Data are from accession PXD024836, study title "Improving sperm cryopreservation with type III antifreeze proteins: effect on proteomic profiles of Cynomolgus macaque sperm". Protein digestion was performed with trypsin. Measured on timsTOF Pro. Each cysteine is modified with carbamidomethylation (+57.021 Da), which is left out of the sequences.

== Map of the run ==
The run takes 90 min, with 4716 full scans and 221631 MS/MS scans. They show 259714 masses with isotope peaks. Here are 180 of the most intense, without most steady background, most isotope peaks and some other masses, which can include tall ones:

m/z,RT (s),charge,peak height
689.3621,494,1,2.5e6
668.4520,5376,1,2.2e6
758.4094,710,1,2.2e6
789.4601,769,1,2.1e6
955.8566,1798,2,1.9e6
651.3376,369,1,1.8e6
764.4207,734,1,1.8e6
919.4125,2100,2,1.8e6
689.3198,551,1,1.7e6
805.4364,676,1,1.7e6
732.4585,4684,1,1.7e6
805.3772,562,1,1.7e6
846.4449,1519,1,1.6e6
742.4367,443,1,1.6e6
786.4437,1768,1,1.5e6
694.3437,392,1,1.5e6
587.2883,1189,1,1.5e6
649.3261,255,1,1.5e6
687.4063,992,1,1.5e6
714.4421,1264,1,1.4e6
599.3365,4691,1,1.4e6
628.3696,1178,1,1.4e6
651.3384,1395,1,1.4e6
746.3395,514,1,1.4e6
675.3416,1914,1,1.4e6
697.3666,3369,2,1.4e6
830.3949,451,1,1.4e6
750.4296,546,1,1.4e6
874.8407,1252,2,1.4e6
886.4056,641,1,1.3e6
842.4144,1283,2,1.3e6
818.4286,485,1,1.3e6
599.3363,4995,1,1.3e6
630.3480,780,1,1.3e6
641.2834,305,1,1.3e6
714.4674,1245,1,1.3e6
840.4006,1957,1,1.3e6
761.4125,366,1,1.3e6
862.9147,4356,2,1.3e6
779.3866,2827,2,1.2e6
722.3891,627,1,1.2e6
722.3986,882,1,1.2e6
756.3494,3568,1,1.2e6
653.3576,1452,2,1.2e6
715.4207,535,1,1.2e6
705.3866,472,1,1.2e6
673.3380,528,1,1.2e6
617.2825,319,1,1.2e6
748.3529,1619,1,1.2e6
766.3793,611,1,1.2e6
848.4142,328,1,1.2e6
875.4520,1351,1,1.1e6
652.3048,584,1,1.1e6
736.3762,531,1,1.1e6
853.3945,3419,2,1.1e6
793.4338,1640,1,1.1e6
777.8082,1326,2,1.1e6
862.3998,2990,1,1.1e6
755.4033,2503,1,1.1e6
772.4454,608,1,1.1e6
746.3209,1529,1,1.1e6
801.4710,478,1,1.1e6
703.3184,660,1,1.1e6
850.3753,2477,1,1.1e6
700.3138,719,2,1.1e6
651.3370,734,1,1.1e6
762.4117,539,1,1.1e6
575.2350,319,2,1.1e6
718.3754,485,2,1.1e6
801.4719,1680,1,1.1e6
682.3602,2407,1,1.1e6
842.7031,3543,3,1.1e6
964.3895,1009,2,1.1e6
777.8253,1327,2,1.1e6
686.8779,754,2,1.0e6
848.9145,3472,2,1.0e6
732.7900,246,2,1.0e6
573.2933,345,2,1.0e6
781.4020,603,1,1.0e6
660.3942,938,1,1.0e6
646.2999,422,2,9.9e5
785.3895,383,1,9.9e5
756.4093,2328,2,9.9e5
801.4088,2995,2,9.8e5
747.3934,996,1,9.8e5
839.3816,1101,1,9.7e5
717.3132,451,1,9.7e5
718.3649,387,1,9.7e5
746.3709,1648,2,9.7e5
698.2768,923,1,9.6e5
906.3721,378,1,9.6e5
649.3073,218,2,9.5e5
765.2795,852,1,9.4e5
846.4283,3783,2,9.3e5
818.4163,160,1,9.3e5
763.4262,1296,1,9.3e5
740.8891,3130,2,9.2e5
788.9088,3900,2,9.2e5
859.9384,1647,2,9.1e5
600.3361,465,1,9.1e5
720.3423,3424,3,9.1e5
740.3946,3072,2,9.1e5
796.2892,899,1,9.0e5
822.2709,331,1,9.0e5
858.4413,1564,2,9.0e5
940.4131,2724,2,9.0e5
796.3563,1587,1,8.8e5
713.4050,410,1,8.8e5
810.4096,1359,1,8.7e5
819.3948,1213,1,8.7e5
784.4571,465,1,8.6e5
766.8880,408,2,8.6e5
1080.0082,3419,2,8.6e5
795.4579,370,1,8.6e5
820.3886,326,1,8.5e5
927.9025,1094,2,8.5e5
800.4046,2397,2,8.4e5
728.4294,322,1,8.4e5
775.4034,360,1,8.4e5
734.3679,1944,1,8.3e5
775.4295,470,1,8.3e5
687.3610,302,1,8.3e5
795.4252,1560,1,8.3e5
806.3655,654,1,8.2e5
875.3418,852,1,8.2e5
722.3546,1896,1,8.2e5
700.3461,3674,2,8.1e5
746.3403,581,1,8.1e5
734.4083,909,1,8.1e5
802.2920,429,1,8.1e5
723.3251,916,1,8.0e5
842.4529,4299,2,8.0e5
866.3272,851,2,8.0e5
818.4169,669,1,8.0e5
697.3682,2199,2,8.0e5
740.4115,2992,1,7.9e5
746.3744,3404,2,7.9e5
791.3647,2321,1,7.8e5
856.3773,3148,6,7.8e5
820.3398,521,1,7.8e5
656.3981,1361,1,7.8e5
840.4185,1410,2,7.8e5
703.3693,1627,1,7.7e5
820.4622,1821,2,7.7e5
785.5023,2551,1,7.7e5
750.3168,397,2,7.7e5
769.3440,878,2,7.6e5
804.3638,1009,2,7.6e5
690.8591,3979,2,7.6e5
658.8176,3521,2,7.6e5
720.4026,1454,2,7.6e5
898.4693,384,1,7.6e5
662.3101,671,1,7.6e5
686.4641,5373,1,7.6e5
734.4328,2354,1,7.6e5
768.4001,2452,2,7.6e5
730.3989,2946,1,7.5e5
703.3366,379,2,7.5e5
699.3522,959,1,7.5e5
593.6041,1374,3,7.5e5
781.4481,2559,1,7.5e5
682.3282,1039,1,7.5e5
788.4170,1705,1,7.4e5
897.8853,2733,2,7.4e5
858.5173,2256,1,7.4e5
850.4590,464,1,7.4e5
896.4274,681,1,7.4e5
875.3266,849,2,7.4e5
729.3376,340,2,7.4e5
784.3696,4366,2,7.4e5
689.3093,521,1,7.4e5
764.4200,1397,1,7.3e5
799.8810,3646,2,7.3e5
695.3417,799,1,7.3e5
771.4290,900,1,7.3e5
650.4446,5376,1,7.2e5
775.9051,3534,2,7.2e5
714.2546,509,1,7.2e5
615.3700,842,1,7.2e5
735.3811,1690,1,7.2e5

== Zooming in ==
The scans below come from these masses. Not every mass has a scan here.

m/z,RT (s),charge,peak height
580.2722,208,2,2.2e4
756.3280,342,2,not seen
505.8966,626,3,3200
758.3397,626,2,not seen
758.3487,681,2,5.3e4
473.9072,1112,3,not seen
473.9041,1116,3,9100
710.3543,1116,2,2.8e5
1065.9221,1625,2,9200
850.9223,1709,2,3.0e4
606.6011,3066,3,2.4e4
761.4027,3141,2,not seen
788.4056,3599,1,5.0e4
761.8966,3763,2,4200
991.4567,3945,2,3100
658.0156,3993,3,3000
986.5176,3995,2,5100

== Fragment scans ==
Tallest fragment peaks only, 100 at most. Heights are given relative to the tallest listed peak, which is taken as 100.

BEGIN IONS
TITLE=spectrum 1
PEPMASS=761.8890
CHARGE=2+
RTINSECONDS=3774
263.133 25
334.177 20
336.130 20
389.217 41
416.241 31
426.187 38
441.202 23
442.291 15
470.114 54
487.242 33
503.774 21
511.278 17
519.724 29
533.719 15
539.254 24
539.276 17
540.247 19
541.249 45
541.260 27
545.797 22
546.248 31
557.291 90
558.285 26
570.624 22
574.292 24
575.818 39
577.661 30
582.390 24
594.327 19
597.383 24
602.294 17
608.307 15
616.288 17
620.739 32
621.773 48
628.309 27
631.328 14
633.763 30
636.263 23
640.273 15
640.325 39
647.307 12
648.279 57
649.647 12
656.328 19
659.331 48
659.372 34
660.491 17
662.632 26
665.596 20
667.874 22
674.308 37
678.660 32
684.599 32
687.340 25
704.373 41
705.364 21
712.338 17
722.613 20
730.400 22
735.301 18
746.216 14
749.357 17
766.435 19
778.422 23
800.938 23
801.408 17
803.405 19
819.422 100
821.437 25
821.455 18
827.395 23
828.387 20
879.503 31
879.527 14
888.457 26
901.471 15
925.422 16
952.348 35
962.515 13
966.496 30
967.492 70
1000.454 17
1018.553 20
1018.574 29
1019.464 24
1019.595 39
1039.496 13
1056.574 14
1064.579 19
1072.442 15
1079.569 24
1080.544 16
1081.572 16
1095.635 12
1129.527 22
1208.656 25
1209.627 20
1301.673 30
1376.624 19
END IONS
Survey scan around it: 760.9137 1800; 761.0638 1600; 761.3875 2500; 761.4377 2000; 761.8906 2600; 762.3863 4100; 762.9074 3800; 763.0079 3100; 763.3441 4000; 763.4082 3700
Ions assigned: nothing assigned
Best candidate: unidentified

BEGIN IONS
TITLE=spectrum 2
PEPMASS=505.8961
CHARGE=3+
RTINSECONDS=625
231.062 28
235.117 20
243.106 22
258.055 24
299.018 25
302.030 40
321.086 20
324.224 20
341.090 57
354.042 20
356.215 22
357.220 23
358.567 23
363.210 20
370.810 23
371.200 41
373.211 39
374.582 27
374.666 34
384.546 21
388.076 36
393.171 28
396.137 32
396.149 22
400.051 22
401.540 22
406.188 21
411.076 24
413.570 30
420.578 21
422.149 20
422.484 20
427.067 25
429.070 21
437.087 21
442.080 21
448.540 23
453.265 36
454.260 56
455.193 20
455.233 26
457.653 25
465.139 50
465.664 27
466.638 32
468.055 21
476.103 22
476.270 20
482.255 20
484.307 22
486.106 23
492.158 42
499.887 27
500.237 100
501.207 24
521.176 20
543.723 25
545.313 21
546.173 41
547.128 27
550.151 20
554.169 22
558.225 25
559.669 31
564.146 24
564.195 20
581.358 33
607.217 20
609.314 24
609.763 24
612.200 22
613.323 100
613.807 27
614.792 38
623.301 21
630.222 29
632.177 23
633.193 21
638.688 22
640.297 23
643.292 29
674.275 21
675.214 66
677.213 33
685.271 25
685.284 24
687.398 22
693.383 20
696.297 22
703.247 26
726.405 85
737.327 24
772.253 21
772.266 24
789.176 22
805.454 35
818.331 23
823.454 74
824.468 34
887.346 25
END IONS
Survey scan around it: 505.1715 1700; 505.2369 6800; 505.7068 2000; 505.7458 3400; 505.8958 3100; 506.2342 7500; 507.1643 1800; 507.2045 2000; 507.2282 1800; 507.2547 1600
Ions assigned: 243.106 = y2, 371.200 = y3, 500.237 = y4, 613.323 = y5, 726.405 = y6, 823.454 = y7, 613.807 = y10(2+), 805.454 = y7-18, 547.128 = b4-18, 675.214 = b5-18, 772.266 = b6-18, 499.887 = precursor-18(3+), 324.224 = int. PLL, 356.215 = int. LLE, 453.265 = int. PLLE, 454.260 = int. DKPL, 484.307 = int. LLEK, 501.207 = int. CDKP, 581.358 = int. PLLEK
Best candidate: ECCDKPLLEKSH [almost certain, 99%]

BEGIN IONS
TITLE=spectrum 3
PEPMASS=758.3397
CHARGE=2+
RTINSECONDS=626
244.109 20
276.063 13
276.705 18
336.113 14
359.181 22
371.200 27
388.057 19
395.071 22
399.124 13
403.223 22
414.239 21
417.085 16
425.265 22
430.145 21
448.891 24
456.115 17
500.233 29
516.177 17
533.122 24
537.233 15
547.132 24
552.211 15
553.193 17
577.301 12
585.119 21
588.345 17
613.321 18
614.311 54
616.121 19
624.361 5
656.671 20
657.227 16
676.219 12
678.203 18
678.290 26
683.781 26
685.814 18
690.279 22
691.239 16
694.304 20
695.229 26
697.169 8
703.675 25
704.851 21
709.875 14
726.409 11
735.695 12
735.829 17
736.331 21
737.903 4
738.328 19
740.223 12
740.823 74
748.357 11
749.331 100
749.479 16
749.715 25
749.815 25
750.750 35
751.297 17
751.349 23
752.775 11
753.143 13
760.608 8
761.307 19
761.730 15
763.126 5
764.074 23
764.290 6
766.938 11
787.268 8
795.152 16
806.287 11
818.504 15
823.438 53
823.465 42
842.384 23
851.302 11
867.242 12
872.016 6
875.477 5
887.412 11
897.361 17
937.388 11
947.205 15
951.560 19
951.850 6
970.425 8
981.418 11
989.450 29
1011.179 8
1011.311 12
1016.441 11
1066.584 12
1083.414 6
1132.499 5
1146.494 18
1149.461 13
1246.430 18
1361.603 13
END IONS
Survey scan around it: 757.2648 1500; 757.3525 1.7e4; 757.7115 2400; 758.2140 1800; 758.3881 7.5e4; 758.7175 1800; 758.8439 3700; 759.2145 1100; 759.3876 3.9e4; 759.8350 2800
The same neutral mass as scan 2, at another charge and at about the same time. The peaks in common include that scan's y3, y5, y6 and y7.
Ions assigned: 371.200 = y3, 613.321 = y5, 726.409 = y6, 823.465 = y7, 951.560 = y8, 1066.584 = y9, 1016.441 = b8, 403.223 = y7-18(2+), 547.132 = b4-18, 676.219 = b5-17, 749.331 = precursor-18(2+)
Best candidate: ECCDKPLLEKSH [highly likely, 90%]

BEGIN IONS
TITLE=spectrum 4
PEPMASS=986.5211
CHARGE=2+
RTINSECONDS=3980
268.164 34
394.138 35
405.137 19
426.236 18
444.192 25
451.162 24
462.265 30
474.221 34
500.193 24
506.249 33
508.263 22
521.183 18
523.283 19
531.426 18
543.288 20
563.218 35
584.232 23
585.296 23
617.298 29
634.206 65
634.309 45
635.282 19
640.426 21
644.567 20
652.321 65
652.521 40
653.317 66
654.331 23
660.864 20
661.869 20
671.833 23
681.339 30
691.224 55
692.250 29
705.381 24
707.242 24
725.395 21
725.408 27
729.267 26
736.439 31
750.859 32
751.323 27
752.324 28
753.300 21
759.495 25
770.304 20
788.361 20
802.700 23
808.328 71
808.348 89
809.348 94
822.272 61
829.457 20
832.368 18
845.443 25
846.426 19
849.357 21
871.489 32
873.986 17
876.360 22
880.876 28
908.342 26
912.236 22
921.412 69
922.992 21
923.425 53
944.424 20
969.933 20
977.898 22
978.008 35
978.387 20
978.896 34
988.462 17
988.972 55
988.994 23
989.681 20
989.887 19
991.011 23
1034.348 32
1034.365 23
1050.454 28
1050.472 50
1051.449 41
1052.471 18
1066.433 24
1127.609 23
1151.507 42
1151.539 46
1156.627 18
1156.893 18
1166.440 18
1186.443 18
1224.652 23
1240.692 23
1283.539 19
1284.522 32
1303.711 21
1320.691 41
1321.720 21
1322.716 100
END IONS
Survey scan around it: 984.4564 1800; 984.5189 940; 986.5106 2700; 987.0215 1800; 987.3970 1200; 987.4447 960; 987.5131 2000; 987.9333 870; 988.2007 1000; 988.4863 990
Ions assigned: 585.296 = y5, 845.443 = y7, 660.864 = y12(2+), 652.321 = b6, 846.426 = b8, 1127.609 = b11, 1240.692 = b12, 1303.711 = y12-17, 506.249 = b5-18, 634.309 = b6-18, 978.008 = precursor-17(2+)
Best candidate: EPPSLQPPPALLFPTDPR [highly likely, 90%]

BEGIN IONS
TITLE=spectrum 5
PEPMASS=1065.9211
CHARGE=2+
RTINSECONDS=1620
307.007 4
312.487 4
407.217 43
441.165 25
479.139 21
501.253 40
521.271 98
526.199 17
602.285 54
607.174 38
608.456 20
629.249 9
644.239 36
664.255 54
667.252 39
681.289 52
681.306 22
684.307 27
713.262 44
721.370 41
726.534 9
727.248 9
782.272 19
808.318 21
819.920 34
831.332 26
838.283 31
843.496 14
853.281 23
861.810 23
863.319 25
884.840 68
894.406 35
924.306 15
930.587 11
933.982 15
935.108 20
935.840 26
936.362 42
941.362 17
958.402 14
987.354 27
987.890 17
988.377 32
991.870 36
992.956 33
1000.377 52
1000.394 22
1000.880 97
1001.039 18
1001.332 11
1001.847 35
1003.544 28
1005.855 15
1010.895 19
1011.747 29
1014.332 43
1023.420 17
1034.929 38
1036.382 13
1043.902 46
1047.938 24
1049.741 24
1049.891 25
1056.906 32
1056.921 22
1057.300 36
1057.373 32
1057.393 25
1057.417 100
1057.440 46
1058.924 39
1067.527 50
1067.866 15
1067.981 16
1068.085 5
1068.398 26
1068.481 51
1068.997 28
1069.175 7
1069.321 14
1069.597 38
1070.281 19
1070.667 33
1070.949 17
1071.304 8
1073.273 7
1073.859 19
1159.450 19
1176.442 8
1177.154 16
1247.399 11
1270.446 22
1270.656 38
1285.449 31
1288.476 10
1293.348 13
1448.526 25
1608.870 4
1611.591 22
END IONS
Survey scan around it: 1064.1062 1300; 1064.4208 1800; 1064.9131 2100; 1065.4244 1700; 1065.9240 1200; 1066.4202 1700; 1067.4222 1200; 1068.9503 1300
Ions assigned: 521.271 = y4, 681.306 = y5, 958.402 = y7, 501.253 = b4, 602.285 = b5, 1036.382 = b8, 936.362 = b14(2+), 1000.394 = b15(2+), 991.870 = b15-17(2+), 1056.921 = precursor-18(2+), 1057.417 = precursor-17(2+)
Best candidate: TYVHTCCNHNYCNFQL [almost certain, 99%]

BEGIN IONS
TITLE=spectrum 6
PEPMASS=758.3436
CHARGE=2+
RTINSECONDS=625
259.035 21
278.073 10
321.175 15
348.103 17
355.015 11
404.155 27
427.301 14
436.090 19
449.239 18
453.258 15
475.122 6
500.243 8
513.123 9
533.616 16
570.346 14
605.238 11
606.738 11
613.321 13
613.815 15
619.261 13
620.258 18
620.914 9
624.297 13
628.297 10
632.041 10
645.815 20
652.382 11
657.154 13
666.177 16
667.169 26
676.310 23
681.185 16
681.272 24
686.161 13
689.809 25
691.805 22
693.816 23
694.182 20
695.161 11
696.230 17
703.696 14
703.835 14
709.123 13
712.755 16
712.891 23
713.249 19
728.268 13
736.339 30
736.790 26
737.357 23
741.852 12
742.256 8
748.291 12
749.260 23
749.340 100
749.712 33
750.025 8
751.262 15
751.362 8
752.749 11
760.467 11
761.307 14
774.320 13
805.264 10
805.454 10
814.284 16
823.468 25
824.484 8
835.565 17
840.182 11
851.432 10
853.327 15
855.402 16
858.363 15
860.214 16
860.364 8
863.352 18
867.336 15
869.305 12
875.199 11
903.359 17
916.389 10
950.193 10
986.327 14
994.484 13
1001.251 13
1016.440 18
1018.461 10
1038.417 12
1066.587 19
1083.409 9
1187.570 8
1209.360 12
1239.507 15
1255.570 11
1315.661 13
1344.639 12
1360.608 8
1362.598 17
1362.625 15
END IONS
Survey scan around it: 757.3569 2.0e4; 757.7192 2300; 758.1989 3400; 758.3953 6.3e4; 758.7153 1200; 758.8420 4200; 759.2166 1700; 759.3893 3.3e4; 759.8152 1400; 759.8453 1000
Same neutral mass as scan 2, in a different charge state and at about the same time. Shared peaks include scan 2's y4, y5, y7 and y10(2+).
Ions assigned: 500.243 = y4, 613.321 = y5, 823.468 = y7, 1066.587 = y9, 613.815 = y10(2+), 693.816 = y11(2+), 903.359 = b7, 1016.440 = b8, 1360.608 = b11, 805.454 = y7-18, 1255.570 = b10-18, 628.297 = b10-18(2+), 749.340 = precursor-18(2+)
Best candidate: ECCDKPLLEKSH [highly likely, 85%]; or another sequence or form [less likely, 15%]

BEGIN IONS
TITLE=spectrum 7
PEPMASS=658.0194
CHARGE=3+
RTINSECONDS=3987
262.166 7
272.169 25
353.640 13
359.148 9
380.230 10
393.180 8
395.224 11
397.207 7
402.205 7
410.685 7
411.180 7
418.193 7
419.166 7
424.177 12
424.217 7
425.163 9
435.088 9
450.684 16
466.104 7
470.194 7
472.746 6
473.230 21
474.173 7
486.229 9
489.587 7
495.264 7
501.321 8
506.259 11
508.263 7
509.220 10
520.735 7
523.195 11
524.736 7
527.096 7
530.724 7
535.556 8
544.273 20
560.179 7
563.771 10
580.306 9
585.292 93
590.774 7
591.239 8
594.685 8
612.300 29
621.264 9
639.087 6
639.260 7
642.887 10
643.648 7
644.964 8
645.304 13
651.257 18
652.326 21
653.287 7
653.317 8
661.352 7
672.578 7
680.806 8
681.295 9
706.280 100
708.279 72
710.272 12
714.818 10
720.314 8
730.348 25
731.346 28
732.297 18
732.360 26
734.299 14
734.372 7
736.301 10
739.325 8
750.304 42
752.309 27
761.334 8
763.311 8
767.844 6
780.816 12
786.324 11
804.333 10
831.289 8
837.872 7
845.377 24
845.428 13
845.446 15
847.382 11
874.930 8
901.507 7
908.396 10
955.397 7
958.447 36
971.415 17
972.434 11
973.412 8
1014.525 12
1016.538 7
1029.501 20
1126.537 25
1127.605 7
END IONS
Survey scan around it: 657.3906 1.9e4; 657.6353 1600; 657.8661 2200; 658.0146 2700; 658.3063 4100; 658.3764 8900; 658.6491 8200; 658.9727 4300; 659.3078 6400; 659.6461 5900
Same neutral mass as scan 4, in a different charge state and at about the same time. Recurring here: scan 4's b6, b11, y5 and y7.
Ions assigned: 272.169 = y2, 585.292 = y5, 732.360 = y6, 845.446 = y7, 411.180 = b4, 652.326 = b6, 1014.525 = b10, 1127.605 = b11, 393.180 = b4-18, 506.259 = b5-18
Best candidate: EPPSLQPPPALLFPTDPR [highly likely, 90%]

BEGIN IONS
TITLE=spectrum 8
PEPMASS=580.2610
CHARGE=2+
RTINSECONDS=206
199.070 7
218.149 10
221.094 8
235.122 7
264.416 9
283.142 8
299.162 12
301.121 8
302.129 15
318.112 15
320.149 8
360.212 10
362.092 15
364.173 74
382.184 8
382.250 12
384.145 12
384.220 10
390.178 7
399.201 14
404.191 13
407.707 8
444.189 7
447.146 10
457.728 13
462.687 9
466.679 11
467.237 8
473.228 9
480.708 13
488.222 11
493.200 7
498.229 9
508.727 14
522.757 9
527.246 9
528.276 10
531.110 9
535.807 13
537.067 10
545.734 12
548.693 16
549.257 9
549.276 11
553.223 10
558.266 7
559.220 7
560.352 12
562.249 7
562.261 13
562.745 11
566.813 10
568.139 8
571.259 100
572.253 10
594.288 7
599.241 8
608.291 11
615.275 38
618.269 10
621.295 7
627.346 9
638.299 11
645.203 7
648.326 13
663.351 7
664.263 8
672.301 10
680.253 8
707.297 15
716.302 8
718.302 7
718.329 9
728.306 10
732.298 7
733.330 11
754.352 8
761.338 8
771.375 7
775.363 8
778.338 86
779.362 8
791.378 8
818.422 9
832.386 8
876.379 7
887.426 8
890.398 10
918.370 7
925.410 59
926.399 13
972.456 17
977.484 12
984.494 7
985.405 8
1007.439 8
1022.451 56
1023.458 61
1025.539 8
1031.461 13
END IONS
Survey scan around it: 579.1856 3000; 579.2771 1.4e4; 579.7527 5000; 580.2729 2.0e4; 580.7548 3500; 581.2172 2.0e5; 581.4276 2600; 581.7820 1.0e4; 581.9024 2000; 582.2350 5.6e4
Ions assigned: 399.201 = y3, 615.275 = y5, 778.338 = y6, 925.410 = y7, 1022.451 = y8, 235.122 = b2, 382.184 = b3, 761.338 = b6, 985.405 = b8, 493.200 = b8(2+), 364.173 = b3-18, 527.246 = b4-18, 571.259 = precursor-18(2+), 1023.458 = y8 isotope
Best candidate: HPFYSEHSR [almost certain, 99%]

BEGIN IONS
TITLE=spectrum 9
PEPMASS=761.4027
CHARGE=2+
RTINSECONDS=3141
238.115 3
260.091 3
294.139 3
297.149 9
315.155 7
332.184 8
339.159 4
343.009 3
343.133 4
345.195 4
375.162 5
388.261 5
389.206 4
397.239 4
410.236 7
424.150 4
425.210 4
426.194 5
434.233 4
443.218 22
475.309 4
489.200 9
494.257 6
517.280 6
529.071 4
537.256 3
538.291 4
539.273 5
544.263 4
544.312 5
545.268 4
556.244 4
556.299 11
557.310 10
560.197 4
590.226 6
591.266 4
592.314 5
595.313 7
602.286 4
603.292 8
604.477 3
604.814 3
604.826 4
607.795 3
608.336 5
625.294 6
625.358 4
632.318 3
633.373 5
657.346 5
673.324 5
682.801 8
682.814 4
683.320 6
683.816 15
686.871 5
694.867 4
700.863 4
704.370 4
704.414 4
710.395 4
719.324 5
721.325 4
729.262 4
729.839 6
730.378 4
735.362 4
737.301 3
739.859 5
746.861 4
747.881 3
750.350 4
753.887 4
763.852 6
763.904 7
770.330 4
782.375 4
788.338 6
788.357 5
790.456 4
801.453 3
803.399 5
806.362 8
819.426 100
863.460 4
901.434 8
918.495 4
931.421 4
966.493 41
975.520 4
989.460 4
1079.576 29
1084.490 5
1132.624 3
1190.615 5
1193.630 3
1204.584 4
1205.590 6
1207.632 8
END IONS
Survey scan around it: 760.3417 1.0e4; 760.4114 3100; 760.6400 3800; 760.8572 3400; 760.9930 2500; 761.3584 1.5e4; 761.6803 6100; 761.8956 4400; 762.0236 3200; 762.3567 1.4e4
Ions assigned: 608.336 = y5, 819.426 = y7, 966.493 = y8, 1079.576 = y9, 1207.632 = y10, 443.218 = b4, 556.299 = b5, 1190.615 = y10-17, 297.149 = b3-18, 425.210 = b4-18, 426.194 = b4-17, 538.291 = b5-18, 539.273 = b5-17, 375.162 = int. PNY, 489.200 = int. PNYN, 602.286 = int. PNYNL, 673.324 = int. PNYNLA
Best candidate: NSLQLFPNYNLAK [highly likely, 90%]

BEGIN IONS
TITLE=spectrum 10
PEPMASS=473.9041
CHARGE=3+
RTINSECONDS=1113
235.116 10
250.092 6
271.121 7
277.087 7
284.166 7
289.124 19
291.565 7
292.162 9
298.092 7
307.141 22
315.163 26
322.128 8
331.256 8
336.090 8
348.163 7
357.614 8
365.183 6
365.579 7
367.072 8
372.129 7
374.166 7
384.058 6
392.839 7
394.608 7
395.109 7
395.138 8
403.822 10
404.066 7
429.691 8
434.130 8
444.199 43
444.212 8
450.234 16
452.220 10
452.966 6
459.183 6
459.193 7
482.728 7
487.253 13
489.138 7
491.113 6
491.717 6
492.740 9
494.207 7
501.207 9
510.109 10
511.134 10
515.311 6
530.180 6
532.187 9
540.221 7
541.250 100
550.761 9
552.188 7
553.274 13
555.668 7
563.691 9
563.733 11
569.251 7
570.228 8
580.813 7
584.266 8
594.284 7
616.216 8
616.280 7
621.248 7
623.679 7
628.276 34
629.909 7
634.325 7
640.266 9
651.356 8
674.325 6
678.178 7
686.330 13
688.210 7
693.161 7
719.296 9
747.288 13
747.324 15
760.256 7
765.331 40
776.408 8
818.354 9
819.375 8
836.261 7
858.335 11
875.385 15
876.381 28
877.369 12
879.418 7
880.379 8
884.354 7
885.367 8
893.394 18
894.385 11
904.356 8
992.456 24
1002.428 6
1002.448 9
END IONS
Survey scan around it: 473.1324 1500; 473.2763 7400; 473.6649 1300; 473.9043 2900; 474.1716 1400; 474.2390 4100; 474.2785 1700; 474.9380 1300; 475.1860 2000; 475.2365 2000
Ions assigned: 307.141 = y2, 444.199 = y3, 541.250 = y4, 628.276 = y5, 765.331 = y6, 893.394 = y7, 992.456 = y8, 553.274 = y9(2+), 315.163 = b3, 747.324 = y6-18, 374.166 = y6-18(2+), 875.385 = y7-18, 876.381 = y7-17, 452.220 = int. VQHS
Best candidate: ISNIVQHSPHCK [almost certain, 99%]

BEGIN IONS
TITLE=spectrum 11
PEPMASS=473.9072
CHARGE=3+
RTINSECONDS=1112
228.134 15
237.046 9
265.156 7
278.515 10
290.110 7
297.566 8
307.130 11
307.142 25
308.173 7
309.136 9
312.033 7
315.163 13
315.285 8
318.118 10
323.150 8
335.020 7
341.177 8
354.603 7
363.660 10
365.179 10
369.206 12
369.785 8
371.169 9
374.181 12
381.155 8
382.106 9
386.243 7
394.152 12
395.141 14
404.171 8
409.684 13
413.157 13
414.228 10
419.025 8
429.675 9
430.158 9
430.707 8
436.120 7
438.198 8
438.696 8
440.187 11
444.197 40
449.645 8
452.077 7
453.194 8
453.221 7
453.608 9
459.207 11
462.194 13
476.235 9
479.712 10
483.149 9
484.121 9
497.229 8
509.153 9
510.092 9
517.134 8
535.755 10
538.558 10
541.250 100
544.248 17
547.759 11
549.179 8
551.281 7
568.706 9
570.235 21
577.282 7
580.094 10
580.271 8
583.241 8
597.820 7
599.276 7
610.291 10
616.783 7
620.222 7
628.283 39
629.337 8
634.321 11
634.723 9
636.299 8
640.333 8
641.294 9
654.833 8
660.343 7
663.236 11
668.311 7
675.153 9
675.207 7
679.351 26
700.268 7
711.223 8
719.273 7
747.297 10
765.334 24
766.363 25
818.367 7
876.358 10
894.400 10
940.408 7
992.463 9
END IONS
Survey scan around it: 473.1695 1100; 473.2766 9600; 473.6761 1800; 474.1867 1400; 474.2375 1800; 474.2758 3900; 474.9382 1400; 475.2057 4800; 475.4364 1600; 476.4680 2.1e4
The same precursor as scan 10 and at about the same time. The peaks in common include that scan's b3, y2, y3, y4, y5, y6 and y8.
Ions assigned: 307.142 = y2, 444.197 = y3, 541.250 = y4, 628.283 = y5, 765.334 = y6, 992.463 = y8, 610.291 = y10(2+), 315.163 = b3, 290.110 = y2-17, 876.358 = y7-17, 438.198 = y7-18(2+), 414.228 = int. SNIV, 459.207 = int. HSPH, 438.696 = y7-18(2+) isotope
Best candidate: ISNIVQHSPHCK [almost certain, 99%]

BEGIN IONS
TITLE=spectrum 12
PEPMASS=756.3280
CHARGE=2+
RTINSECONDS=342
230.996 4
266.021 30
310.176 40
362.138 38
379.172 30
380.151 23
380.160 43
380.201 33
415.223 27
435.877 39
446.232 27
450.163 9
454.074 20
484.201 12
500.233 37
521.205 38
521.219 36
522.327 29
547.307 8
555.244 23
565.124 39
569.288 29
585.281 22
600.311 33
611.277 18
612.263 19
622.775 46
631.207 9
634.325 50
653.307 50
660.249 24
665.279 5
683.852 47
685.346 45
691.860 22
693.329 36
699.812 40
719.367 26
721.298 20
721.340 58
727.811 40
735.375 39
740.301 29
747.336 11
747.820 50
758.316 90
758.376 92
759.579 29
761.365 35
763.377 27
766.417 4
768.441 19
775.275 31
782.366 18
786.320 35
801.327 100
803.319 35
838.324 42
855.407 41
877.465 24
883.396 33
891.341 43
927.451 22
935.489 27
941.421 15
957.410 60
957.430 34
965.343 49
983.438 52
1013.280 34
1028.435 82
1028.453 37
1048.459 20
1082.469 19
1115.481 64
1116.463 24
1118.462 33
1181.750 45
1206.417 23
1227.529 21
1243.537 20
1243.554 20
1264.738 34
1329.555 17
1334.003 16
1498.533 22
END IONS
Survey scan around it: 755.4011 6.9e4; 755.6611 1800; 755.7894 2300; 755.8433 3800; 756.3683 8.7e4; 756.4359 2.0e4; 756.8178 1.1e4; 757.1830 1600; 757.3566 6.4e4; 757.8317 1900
Ions assigned: 801.327 = y7, 957.430 = y9, 1028.453 = y10, 1115.481 = y11, 1243.554 = y13, 727.811 = y15(2+), 555.244 = b7, 612.263 = b8, 782.366 = b10, 379.172 = b5-18, 380.160 = b5-17, 693.329 = b9-18, 747.336 = precursor-18(2+), 747.820 = precursor-17(2+)
Best candidate: GPNGASAGVAAQHSQC [almost certain, 99%]

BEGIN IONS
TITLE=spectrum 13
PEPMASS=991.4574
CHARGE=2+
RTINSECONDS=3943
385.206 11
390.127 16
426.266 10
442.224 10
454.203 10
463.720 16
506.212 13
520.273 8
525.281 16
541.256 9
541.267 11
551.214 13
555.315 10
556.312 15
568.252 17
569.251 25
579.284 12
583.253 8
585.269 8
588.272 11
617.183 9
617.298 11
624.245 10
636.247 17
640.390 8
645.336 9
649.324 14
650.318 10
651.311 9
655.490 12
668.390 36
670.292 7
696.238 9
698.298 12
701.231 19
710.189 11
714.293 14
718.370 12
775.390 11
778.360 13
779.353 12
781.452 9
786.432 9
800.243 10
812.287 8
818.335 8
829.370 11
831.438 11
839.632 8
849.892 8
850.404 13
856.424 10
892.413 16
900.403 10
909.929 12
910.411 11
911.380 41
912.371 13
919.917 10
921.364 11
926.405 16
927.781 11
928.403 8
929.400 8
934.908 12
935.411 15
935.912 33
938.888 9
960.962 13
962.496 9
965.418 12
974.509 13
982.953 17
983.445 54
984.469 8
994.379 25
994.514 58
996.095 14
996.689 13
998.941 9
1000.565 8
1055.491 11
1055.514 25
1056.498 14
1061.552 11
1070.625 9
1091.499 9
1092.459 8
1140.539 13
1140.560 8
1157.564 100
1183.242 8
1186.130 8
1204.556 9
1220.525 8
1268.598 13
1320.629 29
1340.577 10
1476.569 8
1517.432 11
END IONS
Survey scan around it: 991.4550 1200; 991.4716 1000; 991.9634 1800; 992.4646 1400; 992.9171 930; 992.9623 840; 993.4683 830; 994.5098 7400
Ions assigned: 520.273 = y4, 649.324 = y5, 778.360 = y6, 1268.598 = y10, 934.908 = y15(2+), 585.269 = b5, 928.403 = b8, 1091.499 = b9, 1204.556 = b10, 926.405 = y15-17(2+), 454.203 = b4-17, 568.252 = b5-17, 910.411 = b8-18, 911.380 = b8-17, 982.953 = precursor-17(2+), 929.400 = b8 isotope, 935.411 = y15(2+) isotope, 935.912 = y15(2+) 2nd isotope
Best candidate: IGNWNEDVYLEEELMK [highly likely, 90%]

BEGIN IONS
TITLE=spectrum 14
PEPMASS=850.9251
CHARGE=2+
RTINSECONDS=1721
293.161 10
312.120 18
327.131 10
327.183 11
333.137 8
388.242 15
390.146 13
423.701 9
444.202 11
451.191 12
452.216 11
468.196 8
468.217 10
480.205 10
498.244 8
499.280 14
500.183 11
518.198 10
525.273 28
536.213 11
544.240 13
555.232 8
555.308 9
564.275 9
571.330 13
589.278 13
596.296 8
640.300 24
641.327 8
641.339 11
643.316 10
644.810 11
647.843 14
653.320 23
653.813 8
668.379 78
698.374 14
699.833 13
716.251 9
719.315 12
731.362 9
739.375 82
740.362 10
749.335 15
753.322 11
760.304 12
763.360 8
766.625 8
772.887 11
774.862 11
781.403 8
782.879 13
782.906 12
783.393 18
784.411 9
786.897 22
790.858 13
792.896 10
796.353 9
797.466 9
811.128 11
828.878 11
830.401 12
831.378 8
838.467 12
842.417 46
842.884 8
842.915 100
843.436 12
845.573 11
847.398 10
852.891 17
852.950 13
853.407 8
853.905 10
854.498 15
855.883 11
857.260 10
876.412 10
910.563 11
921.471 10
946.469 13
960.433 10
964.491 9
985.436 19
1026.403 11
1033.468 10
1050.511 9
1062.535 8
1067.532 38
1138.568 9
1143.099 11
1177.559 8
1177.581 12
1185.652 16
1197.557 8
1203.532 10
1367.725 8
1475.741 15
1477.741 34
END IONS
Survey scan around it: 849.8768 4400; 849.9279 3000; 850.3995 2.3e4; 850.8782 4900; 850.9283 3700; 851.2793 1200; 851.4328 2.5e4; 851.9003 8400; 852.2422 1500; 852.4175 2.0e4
Ions assigned: nothing assigned
Best candidate: no confident match

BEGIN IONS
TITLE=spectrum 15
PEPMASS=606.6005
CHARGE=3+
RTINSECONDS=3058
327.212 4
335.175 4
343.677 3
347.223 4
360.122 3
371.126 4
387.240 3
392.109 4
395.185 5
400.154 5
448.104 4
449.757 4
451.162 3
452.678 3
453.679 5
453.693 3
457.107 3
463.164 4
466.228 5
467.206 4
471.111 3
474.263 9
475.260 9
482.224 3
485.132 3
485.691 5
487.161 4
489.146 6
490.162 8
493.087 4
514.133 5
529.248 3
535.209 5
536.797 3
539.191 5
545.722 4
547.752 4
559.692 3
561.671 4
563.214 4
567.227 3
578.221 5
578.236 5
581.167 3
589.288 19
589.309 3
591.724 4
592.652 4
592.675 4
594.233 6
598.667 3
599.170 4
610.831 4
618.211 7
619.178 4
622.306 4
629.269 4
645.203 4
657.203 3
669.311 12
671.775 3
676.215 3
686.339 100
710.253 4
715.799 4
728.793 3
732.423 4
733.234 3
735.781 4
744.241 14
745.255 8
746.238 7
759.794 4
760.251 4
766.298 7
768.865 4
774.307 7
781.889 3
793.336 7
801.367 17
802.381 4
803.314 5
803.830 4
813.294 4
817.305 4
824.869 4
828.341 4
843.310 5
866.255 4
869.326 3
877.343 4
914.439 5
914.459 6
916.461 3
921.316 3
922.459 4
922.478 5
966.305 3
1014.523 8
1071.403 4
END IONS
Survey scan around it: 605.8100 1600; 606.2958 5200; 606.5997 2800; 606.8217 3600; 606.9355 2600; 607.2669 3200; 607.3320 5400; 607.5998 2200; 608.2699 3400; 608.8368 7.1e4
Ions assigned: nothing assigned
Best candidate: no peptide assigned

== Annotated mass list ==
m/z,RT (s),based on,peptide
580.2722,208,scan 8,HPFYSEHSR
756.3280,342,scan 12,GPNGASAGVAAQHSQC
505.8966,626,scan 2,ECCDKPLLEKSH
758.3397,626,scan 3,ECCDKPLLEKSH
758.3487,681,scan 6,ECCDKPLLEKSH
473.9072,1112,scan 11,ISNIVQHSPHCK
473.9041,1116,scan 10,ISNIVQHSPHCK
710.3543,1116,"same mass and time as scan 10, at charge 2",ISNIVQHSPHCK
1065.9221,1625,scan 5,TYVHTCCNHNYCNFQL
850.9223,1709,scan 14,unassigned
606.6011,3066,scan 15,unassigned
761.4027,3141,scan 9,NSLQLFPNYNLAK
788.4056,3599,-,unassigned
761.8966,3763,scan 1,unassigned
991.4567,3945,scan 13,IGNWNEDVYLEEELMK
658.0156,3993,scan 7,EPPSLQPPPALLFPTDPR
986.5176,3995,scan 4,EPPSLQPPPALLFPTDPR